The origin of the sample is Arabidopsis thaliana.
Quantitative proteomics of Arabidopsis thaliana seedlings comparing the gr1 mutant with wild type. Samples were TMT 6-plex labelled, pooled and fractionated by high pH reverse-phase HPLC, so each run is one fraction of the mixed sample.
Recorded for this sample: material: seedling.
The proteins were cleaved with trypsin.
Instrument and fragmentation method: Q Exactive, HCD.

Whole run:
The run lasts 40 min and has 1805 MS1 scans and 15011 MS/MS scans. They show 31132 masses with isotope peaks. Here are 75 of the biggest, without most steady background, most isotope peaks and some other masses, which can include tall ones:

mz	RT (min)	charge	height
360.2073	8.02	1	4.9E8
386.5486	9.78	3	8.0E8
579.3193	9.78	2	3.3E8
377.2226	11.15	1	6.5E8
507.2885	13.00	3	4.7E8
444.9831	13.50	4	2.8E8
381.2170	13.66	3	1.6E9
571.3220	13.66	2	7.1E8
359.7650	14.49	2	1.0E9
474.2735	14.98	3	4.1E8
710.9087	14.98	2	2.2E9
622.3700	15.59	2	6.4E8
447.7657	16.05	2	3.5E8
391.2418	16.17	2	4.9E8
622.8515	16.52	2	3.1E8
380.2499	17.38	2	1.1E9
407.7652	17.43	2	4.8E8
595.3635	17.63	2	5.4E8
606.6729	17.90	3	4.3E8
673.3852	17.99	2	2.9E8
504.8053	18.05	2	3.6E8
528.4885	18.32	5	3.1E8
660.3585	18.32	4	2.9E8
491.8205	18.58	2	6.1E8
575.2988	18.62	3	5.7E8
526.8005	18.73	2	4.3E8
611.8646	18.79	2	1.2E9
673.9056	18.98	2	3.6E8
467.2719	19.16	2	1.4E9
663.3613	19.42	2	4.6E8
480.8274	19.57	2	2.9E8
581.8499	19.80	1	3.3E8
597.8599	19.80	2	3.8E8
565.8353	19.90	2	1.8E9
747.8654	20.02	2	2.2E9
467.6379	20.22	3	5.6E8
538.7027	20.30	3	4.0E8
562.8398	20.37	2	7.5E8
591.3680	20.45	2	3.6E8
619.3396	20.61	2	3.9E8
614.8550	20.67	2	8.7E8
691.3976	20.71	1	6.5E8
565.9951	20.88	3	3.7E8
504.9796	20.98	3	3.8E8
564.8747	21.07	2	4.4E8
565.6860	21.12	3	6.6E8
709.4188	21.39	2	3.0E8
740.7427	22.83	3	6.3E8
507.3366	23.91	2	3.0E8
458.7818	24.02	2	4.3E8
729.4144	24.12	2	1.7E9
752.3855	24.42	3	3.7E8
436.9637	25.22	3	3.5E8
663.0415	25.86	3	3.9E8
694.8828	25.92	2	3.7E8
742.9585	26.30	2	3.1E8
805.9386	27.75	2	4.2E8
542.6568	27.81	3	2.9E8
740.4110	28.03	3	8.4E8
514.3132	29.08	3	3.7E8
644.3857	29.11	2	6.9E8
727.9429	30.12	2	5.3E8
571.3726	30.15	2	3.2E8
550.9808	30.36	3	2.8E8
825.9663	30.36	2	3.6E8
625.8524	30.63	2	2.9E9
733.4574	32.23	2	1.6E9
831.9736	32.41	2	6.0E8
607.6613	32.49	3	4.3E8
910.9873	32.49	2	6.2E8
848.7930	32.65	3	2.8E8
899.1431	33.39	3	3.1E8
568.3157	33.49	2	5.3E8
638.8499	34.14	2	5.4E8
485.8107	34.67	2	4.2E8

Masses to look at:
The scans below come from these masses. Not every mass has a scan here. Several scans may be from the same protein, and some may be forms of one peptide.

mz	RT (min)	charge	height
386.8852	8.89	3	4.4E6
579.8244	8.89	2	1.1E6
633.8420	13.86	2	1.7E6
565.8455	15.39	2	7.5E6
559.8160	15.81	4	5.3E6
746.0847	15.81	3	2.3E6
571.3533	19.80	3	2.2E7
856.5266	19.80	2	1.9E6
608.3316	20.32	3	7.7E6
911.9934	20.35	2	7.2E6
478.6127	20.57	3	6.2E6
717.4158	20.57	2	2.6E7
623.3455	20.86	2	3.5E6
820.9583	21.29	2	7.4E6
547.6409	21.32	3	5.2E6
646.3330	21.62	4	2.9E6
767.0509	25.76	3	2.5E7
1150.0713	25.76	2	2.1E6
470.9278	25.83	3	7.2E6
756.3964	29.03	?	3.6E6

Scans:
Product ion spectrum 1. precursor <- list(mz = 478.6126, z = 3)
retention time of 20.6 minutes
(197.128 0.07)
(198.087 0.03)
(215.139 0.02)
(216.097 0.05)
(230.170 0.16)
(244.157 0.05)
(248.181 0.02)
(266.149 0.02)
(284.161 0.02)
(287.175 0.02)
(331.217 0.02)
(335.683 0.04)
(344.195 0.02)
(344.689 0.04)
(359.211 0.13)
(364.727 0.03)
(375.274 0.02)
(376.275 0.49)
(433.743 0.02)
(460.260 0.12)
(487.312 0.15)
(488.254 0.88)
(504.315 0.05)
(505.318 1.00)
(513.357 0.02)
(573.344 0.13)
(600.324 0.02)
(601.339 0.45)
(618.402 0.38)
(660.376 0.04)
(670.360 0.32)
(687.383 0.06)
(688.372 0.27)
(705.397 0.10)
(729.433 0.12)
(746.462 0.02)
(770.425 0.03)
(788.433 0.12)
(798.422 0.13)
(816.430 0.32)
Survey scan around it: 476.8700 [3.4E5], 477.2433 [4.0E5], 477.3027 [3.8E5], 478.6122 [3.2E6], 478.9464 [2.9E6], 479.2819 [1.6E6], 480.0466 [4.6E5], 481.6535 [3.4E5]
Sequence: (+229.16)-EEISQIEK(+229.16)
Match confidence: near certain
Assigned peaks: 505.318 = y2, 488.254 = b2, 376.275 = y1, 601.339 = b3, 618.402 = y3, 670.360 = b4-H2O, 816.430 = b5, 688.372 = b4, 230.170 = intact tag, 487.312 = y2-H2O, 359.211 = b1, 573.344 = a3, 798.422 = b5-H2O, 729.433 = y4-NH3, 788.433 = a5, 460.260 = a2, 244.157 = y2-H2O++, 216.097 = SQ internal, 660.376 = a4, 364.727 = y4-H2O++, 198.087 = SQ-H2O internal, 746.462 = y4, 331.217 = a1

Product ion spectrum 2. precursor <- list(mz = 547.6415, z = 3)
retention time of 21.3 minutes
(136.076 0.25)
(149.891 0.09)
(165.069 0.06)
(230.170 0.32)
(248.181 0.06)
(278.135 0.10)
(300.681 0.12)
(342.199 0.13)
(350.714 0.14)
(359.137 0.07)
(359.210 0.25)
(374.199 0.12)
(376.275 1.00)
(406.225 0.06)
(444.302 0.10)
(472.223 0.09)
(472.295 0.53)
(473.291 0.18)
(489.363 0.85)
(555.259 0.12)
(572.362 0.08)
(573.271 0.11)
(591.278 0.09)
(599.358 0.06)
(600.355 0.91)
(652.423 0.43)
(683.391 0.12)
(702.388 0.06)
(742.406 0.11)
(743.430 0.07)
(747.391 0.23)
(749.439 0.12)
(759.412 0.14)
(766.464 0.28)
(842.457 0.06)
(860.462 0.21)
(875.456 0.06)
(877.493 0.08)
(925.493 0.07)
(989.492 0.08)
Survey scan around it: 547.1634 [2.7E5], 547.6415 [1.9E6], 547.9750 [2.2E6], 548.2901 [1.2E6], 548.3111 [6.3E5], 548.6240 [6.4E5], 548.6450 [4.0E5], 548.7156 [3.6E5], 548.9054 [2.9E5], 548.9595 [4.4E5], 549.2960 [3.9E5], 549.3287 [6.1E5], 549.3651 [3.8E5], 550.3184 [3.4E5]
Sequence: (+229.16)-EIQM(+15.99)QNYLK(+229.16)
Match confidence: near certain
Assigned peaks: 376.275 = y1, 600.355 = b3, 489.363 = y2, 472.295 = b2, 652.423 = y3, 230.170 = intact tag, 766.464 = y4, 359.210 = b1, 136.076 = Imm-Y, 747.391 = b4, 749.439 = y4-NH3, 683.391 = b4-CH4SO, 444.302 = a2, 572.362 = a3, 877.493 = y5-NH3, 989.492 = b6, 925.493 = b6-CH4SO, 875.456 = b5

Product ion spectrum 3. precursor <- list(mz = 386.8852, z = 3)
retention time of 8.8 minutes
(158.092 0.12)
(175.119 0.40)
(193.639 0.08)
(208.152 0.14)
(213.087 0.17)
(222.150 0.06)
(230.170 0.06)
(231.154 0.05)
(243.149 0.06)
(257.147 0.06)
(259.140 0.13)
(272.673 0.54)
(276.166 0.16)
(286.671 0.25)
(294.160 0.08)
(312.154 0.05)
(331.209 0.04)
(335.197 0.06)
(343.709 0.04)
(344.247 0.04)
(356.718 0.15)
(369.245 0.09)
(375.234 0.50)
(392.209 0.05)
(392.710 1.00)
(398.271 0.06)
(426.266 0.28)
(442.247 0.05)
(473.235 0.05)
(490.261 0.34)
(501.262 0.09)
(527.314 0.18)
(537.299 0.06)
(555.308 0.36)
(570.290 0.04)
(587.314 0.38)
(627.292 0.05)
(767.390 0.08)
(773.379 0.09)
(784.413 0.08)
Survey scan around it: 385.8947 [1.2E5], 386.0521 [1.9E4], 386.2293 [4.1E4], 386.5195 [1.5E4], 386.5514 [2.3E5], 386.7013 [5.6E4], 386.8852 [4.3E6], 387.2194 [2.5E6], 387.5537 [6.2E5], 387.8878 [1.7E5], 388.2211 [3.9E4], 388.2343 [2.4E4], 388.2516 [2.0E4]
Sequence: (+229.16)-RGEPDVTR
Match confidence: near certain
Assigned peaks: 392.710 = b5++, 375.234 = y3, 175.119 = y1, 587.314 = y5, 555.308 = b3-NH3, 490.261 = y4, 426.266 = b2-NH3, 286.671 = b3++, 213.087 = PD internal, 276.166 = y2, 259.140 = y2-NH3, 158.092 = y1-NH3, 773.379 = y7, 767.390 = b5-NH3, 784.413 = b5, 193.639 = b1++, 294.160 = y5++, 230.170 = intact tag, 335.197 = b4++, 222.150 = b2++, 442.247 = b6++, 312.154 = PDV internal, 473.235 = y4-NH3, 570.290 = y5-NH3

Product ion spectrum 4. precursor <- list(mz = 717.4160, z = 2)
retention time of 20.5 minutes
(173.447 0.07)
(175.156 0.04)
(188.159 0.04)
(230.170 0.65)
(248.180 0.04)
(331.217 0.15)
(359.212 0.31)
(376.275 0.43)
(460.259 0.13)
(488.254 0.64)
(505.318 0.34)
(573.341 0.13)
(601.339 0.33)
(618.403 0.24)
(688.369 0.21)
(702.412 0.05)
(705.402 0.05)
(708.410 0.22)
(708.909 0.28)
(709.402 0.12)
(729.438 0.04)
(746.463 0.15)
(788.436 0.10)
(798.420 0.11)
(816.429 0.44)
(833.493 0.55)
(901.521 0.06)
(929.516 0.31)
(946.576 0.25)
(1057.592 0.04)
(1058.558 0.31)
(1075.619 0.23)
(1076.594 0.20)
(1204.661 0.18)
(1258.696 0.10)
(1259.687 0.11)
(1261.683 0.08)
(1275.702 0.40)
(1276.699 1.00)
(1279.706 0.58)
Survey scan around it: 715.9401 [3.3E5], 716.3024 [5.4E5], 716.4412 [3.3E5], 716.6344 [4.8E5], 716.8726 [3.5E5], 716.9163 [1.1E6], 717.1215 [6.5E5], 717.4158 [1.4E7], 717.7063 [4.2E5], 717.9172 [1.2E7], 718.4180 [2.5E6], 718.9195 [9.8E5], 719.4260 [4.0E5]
The same neutral mass as scan 1, at another charge and at about the same time. The peaks in common include that scan's b2, b3, b4, b5, y1, y2, y3 and y4.
Sequence: (+229.16)-EEISQIEK(+229.16)
Match confidence: near certain
Assigned peaks: 230.170 = intact tag, 488.254 = b2, 833.493 = y5, 816.429 = b5, 376.275 = y1, 505.318 = y2, 601.339 = b3, 359.212 = b1, 929.516 = b6, 1058.558 = b7, 708.909 = precursor-NH3++, 946.576 = y6, 618.403 = y3, 1075.619 = y7, 708.410 = precursor-H2O++, 688.369 = b4, 331.217 = a1, 746.463 = y4, 460.259 = a2, 573.341 = a3, 798.420 = b5-H2O, 788.436 = a5, 901.521 = a6, 729.438 = y4-NH3

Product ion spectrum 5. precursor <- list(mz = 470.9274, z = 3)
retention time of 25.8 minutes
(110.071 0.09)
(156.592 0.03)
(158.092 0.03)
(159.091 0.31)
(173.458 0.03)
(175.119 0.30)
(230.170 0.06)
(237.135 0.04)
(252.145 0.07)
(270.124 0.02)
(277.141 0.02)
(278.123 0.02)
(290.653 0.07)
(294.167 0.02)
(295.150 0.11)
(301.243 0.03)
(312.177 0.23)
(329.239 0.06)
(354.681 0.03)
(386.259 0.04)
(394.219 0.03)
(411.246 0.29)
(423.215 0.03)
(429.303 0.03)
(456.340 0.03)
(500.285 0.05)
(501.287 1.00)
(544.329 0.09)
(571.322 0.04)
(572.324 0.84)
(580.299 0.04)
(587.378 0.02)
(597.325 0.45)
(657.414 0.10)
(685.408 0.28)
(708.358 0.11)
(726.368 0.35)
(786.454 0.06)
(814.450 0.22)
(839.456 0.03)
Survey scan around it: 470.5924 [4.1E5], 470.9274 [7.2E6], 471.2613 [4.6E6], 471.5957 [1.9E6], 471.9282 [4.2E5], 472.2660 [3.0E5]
Sequence: (+229.16)-VGDALEWVHR
Match confidence: near certain
Assigned peaks: 501.287 = b3, 572.324 = b4, 597.325 = y4, 726.368 = y5, 159.091 = Imm-W, 175.119 = y1, 411.246 = y3, 685.408 = b5, 312.177 = y2, 814.450 = b6, 295.150 = y2-NH3, 708.358 = y5-H2O, 657.414 = a5, 544.329 = a4, 110.071 = Imm-H, 290.653 = y4-NH3++, 329.239 = b1, 786.454 = a6, 230.170 = intact tag, 386.259 = b2, 580.299 = y4-NH3, 237.135 = VH internal, 839.456 = y6, 156.592 = y2++, 301.243 = a1, 354.681 = y5-H2O++, 394.219 = y3-NH3, 158.092 = y1-NH3, 423.215 = WVH internal, 294.167 = y2-H2O

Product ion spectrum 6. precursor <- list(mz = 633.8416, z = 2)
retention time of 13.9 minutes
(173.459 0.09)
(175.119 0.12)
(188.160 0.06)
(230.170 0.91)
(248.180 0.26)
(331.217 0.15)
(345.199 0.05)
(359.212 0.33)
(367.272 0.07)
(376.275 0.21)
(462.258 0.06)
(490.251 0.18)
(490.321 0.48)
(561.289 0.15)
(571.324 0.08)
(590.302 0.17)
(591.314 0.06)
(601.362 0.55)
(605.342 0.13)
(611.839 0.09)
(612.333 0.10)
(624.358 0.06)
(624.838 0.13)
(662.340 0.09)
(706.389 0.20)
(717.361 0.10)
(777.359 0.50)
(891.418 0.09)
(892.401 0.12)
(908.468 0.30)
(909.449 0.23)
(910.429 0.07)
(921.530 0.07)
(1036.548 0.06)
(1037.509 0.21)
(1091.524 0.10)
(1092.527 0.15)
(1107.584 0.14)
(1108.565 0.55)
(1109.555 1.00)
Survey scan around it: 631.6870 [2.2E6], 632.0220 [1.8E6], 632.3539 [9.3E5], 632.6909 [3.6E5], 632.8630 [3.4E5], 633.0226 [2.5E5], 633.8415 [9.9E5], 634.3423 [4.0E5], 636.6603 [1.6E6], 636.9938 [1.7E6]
Sequence: (+229.16)-EMATDNK(+229.16)
Match confidence: near certain
Assigned peaks: 230.170 = intact tag, 777.359 = b5, 490.321 = y2, 359.212 = b1, 908.468 = y6, 376.275 = y1, 706.389 = y4, 490.251 = b2, 331.217 = a1, 561.289 = b3, 624.838 = precursor-H2O++, 605.342 = y3, 662.340 = b4, 891.418 = b6, 462.258 = a2

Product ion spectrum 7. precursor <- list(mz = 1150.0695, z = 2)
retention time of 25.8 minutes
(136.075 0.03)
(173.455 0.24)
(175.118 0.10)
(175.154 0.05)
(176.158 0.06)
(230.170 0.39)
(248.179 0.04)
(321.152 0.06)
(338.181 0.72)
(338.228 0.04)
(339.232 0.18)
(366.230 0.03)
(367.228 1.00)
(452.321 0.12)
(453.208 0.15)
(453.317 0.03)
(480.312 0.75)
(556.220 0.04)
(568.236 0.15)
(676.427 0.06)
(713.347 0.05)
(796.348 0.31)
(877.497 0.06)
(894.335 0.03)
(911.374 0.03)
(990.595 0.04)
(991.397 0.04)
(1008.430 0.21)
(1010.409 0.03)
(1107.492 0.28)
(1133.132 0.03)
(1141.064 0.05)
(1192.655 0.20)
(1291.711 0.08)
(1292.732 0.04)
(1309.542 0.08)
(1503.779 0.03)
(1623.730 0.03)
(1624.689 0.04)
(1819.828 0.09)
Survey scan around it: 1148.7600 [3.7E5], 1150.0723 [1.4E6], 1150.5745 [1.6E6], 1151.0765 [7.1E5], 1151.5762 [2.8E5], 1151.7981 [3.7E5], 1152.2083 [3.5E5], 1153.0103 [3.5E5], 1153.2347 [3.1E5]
Sequence: (+229.16)-HLPVSNISDVPDLDDDYR
Match confidence: near certain
Assigned peaks: 367.228 = b1, 480.312 = b2, 338.181 = y2, 230.170 = intact tag, 796.348 = y6, 1107.492 = y9, 1008.430 = y8, 1192.655 = b9, 339.232 = a1, 453.208 = y3, 568.236 = y4, 452.321 = a2, 175.118 = y1, 1819.828 = y16, 1309.542 = y11, 1291.711 = b10, 676.427 = b4, 877.497 = b6, 321.152 = y2-NH3, 1141.064 = precursor-H2O++, 556.220 = PDLDD internal, 990.595 = b7, 991.397 = y8-NH3, 911.374 = y7, 1503.779 = b12, 1623.730 = y14, 894.335 = y7-NH3, 136.075 = Imm-Y

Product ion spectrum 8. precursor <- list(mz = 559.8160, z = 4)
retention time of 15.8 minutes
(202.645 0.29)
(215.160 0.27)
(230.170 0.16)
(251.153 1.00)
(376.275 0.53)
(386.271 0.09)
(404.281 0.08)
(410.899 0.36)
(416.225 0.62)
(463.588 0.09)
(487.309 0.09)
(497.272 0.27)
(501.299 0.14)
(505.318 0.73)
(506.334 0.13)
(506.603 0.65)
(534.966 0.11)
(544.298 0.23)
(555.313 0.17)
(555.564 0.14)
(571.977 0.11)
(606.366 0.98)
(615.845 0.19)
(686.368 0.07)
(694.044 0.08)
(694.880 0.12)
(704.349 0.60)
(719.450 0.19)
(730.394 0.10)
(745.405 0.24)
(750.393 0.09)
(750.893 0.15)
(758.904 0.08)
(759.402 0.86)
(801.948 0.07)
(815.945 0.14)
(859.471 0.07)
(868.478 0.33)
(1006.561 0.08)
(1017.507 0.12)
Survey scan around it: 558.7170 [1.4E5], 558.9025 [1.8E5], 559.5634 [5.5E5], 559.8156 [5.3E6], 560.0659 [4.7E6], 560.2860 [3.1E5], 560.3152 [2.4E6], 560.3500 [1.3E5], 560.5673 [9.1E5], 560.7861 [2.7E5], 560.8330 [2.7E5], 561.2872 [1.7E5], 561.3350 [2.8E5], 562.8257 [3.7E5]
Sequence: (+229.16)-RN(+0.98)GK(+229.16)AEDTGELTEK(+229.16)
Match confidence: near certain
Assigned peaks: 251.153 = b2++, 606.366 = y3, 759.402 = b10++, 505.318 = y2, 506.603 = b10+++, 376.275 = y1, 410.899 = b7+++, 868.478 = y12++, 544.298 = b11+++, 615.845 = b7++, 719.450 = y4, 555.313 = precursor-H2O++++, 230.170 = intact tag, 750.893 = b10-NH3++, 555.564 = precursor-NH3++++, 815.945 = b11++, 501.299 = b2, 694.880 = b9++, 750.393 = b10-H2O++, 487.309 = y2-H2O, 386.271 = b1, 463.588 = b9+++, 1006.561 = y7, 859.471 = y12-H2O++, 686.368 = b9-NH3++

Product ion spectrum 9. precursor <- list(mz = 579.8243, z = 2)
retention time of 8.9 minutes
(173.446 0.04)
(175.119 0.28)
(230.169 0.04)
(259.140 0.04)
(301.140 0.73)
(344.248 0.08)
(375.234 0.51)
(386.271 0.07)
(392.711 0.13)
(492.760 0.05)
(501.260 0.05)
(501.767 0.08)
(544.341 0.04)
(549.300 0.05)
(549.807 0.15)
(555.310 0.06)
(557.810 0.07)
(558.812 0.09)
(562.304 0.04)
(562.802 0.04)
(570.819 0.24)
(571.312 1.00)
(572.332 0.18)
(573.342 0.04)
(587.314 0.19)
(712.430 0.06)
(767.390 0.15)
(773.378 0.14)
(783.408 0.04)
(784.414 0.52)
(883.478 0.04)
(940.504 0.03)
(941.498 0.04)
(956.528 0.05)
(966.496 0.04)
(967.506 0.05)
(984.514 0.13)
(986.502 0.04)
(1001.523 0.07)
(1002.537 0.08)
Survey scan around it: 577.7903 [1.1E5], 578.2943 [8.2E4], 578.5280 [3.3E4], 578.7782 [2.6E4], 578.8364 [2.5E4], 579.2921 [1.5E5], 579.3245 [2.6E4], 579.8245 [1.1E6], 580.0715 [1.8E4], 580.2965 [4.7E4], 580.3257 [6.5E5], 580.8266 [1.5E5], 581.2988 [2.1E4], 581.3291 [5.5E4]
The same neutral mass as scan 3, in a different charge state and at about the same time. Shared peaks include scan 3's b5, b5++, y1, y3, y5 and y7.
Sequence: (+229.16)-RGEPDVTR
Match confidence: near certain
Assigned peaks: 571.312 = precursor-NH3++, 784.414 = b5, 375.234 = y3, 175.119 = y1, 570.819 = precursor-H2O++, 587.314 = y5, 572.332 = b3, 767.390 = b5-NH3, 773.378 = y7, 392.711 = b5++, 386.271 = b1, 555.310 = b3-NH3, 967.506 = b7-NH3, 230.169 = intact tag, 259.140 = y2-NH3, 544.341 = a3, 883.478 = b6

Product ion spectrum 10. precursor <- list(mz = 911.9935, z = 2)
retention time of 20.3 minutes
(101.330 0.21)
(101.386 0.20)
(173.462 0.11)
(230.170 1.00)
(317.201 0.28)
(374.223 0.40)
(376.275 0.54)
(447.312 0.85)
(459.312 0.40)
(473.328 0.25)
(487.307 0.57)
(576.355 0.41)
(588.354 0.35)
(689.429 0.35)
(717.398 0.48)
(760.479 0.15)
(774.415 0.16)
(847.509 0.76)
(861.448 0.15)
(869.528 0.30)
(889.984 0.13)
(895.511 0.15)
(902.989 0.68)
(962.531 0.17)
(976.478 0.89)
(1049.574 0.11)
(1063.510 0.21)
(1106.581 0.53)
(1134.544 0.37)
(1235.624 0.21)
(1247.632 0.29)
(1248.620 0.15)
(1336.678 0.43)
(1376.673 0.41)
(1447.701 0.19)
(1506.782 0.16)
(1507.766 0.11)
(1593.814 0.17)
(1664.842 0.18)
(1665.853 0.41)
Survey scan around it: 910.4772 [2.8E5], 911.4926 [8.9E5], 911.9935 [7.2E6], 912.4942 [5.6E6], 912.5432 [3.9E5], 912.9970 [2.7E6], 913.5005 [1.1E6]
Sequence: (+229.16)-SGITEGSDSALEAK(+229.16)
Match confidence: near certain
Assigned peaks: 230.170 = intact tag, 976.478 = b8, 447.312 = y2, 847.509 = y6, 902.989 = precursor-H2O++, 487.307 = b3, 376.275 = y1, 1106.581 = y9, 717.398 = b5, 1336.678 = y11, 1376.673 = b12, 576.355 = y3, 459.312 = a3, 374.223 = b2, 1134.544 = b10, 588.354 = b4, 1247.632 = b11, 317.201 = b1, 1235.624 = y10, 1063.510 = b9, 1447.701 = b13, 962.531 = y7, 1506.782 = y13, 774.415 = b6, 760.479 = y5, 861.448 = b7, 1049.574 = y8

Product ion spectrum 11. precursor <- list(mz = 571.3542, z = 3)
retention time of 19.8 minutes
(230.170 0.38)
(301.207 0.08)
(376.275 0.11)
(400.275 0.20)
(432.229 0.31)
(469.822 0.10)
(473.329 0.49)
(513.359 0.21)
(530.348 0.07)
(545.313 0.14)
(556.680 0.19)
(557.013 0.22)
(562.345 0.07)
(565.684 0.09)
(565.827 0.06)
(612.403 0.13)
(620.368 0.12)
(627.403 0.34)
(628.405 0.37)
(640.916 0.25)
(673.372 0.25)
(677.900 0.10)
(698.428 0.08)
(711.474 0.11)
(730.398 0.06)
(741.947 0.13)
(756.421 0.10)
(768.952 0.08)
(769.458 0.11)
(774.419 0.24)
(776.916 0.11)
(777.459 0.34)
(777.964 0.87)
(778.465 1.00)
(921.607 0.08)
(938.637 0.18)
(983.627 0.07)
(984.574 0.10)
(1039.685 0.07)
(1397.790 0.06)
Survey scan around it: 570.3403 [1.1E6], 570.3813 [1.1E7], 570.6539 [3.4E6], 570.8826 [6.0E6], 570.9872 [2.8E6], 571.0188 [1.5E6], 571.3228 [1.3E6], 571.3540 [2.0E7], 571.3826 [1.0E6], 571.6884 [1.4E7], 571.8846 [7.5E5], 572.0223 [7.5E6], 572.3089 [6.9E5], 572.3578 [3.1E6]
Sequence: (+229.16)-SDLQTPLVRPK(+229.16)
Match confidence: near certain
Assigned peaks: 473.329 = y2, 230.170 = intact tag, 432.229 = b2, 640.916 = y9++, 673.372 = b4, 774.419 = b5, 938.637 = y6, 545.313 = b3, 612.403 = y3-NH3, 620.368 = b9++, 711.474 = y4-NH3, 376.275 = y1, 469.822 = y6++, 565.684 = precursor-NH3+++, 921.607 = y6-NH3, 698.428 = y10++, 1039.685 = y7

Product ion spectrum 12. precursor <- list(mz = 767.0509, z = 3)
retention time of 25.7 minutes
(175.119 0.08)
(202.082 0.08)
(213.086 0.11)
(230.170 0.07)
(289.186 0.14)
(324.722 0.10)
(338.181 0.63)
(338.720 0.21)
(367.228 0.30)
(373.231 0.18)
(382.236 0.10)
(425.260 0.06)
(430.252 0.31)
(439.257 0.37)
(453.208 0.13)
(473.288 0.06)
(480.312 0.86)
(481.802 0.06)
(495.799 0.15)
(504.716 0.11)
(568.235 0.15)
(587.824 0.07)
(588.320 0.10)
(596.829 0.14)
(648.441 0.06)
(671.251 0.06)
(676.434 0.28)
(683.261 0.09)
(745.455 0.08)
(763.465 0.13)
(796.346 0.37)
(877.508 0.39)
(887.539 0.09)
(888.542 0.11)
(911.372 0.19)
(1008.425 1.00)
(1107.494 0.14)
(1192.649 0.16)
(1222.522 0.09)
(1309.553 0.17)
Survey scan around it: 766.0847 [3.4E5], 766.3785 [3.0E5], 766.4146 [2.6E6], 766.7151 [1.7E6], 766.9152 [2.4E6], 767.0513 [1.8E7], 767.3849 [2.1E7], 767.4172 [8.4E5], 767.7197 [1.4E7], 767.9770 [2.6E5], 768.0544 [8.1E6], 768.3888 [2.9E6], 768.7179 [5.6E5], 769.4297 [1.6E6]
Same neutral mass as scan 7, at another charge and at about the same time. Shared peaks include that scan's y2, y3, y4, y6, y7, y8, y9 and y11.
Sequence: (+229.16)-HLPVSNISDVPDLDDDYR
Match confidence: near certain
Assigned peaks: 1008.425 = y8, 480.312 = b2, 338.181 = y2, 877.508 = b6, 439.257 = b6++, 796.346 = y6, 430.252 = b6-H2O++, 367.228 = b1, 676.434 = b4, 338.720 = b4++, 911.372 = y7, 373.231 = b5-H2O++, 1309.553 = y11, 1192.649 = b9, 568.235 = y4, 495.799 = b7++, 289.186 = b3++, 1107.494 = y9, 596.829 = b9++, 763.465 = b5, 453.208 = y3, 213.086 = PD internal, 504.716 = y8++, 588.320 = b9-NH3++, 382.236 = b5++, 1222.522 = y10, 683.261 = y5, 175.119 = y1, 202.082 = SN internal, 745.455 = b5-H2O, 230.170 = intact tag, 587.824 = b9-H2O++, 671.251 = PDLDDD internal, 648.441 = a4

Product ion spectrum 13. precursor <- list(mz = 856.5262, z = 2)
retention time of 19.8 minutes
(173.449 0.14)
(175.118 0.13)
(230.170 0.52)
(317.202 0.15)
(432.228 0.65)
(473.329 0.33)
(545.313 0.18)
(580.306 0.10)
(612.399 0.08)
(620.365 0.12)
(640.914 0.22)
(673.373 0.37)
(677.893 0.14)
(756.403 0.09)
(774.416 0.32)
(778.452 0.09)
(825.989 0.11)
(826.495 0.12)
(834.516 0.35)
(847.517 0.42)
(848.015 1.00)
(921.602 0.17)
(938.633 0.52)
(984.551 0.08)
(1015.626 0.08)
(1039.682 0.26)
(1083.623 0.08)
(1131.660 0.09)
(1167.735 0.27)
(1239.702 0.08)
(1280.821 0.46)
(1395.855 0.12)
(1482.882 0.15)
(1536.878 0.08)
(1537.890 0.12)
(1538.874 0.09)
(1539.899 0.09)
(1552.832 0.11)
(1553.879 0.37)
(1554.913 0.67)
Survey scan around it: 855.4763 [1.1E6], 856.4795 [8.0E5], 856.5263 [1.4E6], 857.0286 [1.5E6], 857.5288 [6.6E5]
Same neutral mass as scan 11, in a different charge state and at about the same time. The peaks in common include that scan's b3, b4, b5, b9++, y2, y6, y7 and y9++.
Sequence: (+229.16)-SDLQTPLVRPK(+229.16)
Match confidence: near certain
Assigned peaks: 848.015 = precursor-NH3++, 432.228 = b2, 938.633 = y6, 230.170 = intact tag, 1280.821 = y9, 847.517 = precursor-H2O++, 673.373 = b4, 473.329 = y2, 774.416 = b5, 1167.735 = y8, 1039.682 = y7, 640.914 = y9++, 545.313 = b3, 921.602 = y6-NH3, 317.202 = b1, 620.365 = b9++, 1395.855 = y10, 756.403 = b5-H2O, 1083.623 = b8, 984.551 = b7, 612.399 = y3-NH3

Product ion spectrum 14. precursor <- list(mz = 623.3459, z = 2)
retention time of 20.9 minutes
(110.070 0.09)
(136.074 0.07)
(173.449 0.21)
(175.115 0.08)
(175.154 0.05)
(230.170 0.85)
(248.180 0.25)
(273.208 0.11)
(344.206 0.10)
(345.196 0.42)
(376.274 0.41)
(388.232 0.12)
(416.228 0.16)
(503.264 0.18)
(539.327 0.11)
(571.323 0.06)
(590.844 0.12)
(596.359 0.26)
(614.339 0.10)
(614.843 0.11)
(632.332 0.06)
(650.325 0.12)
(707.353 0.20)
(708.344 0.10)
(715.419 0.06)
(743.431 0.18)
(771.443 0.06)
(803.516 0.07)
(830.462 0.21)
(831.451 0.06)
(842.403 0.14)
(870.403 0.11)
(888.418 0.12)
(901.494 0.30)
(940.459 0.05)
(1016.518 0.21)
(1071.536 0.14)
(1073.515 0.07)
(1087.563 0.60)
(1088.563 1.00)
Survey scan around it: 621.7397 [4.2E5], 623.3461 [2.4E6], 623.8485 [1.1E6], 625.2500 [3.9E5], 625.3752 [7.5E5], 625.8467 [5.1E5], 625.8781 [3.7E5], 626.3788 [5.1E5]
Sequence: (+229.16)-DASFGYK(+229.16)
Match confidence: near certain
Assigned peaks: 230.170 = intact tag, 345.196 = b1, 376.274 = y1, 901.494 = y6, 596.359 = y3, 830.462 = y5, 707.353 = b5, 503.264 = b3, 743.431 = y4, 416.228 = b2, 650.325 = b4, 388.232 = a2, 614.843 = precursor-H2O++ 13C, 614.339 = precursor-H2O++, 136.074 = Imm-Y

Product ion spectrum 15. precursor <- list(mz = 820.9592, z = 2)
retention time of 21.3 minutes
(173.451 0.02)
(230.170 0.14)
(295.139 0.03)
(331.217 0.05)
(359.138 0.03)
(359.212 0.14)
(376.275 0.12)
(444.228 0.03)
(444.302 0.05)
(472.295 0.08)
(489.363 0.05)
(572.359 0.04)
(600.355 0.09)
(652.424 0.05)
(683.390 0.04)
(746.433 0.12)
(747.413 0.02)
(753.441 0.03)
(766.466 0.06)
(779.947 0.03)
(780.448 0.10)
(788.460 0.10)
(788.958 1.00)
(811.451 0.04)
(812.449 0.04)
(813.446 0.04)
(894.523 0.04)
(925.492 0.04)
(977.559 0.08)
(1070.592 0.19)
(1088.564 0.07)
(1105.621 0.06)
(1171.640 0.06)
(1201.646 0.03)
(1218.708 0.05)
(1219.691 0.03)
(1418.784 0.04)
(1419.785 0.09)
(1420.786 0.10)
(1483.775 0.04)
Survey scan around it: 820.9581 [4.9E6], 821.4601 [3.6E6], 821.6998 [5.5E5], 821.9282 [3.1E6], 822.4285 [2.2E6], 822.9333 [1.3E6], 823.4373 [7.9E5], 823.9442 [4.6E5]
The same neutral mass as scan 2, in a different charge state and at about the same time. The peaks in common include that scan's b1, b2, b3, y1, y2, y3 and y4.
Sequence: (+229.16)-EIQM(+15.99)QNYLK(+229.16)
Match confidence: near certain
Assigned peaks: 788.958 = precursor-CH4SO++, 230.170 = intact tag, 359.212 = b1, 376.275 = y1, 600.355 = b3, 977.559 = y6-CH4SO, 472.295 = b2, 766.466 = y4, 1105.621 = y7-CH4SO, 331.217 = a1, 1218.708 = y8-CH4SO, 444.302 = a2, 489.363 = y2, 652.424 = y3, 925.492 = b6-CH4SO, 812.449 = precursor-NH3++, 811.451 = b5-CH4SO, 894.523 = y5, 572.359 = a3, 683.390 = b4-CH4SO, 1201.646 = b8-CH4SO

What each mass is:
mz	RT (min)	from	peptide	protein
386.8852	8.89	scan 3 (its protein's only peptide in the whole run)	(+229.16)-RGEPDVTR	PP2A3 (or a close relative) (rests on one peptide)
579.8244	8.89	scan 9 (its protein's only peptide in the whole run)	(+229.16)-RGEPDVTR	PP2A3 (or a close relative) (rests on one peptide)
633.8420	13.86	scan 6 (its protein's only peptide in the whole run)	(+229.16)-EMATDNK(+229.16)	HSP70-10 (rests on one peptide)
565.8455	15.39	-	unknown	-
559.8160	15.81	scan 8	(+229.16)-RN(+0.98)GK(+229.16)AEDTGELTEK(+229.16)	MET1
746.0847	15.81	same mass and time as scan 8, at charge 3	(+229.16)-RN(+0.98)GK(+229.16)AEDTGELTEK(+229.16)	MET1
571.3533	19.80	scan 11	(+229.16)-SDLQTPLVRPK(+229.16)	DIM
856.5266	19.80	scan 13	(+229.16)-SDLQTPLVRPK(+229.16)	DIM
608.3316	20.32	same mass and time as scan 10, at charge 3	(+229.16)-SGITEGSDSALEAK(+229.16)	indole-3-glycerol-phosphate synthase (A0A7G2FGM4)
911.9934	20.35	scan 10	(+229.16)-SGITEGSDSALEAK(+229.16)	indole-3-glycerol-phosphate synthase (A0A7G2FGM4)
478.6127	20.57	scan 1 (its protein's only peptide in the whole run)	(+229.16)-EEISQIEK(+229.16)	GLDP2 (rests on one peptide)
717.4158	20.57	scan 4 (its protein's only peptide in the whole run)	(+229.16)-EEISQIEK(+229.16)	GLDP2 (rests on one peptide)
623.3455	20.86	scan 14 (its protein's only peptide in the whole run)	(+229.16)-DASFGYK(+229.16)	T10O22.24 (Q9LM23) (rests on one peptide)
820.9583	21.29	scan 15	(+229.16)-EIQM(+15.99)QNYLK(+229.16)	MET1
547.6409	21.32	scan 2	(+229.16)-EIQM(+15.99)QNYLK(+229.16)	MET1
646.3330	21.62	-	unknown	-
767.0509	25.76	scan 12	(+229.16)-HLPVSNISDVPDLDDDYR	ACO4
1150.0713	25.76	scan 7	(+229.16)-HLPVSNISDVPDLDDDYR	ACO4
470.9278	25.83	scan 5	(+229.16)-VGDALEWVHR	DIM
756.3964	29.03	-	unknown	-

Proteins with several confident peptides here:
- Scans 2, 8 and 15: 2 peptides of Protein MET1, chloroplastic (MET1, Q94BS2). These scans cover residues 170-183 and 201-209 of its 335 residues.
- Scans 5, 11 and 13: 2 peptides of Delta(24)-sterol reductase (DIM, Q39085). These scans cover residues 2-12 and 402-411 of its 561 residues.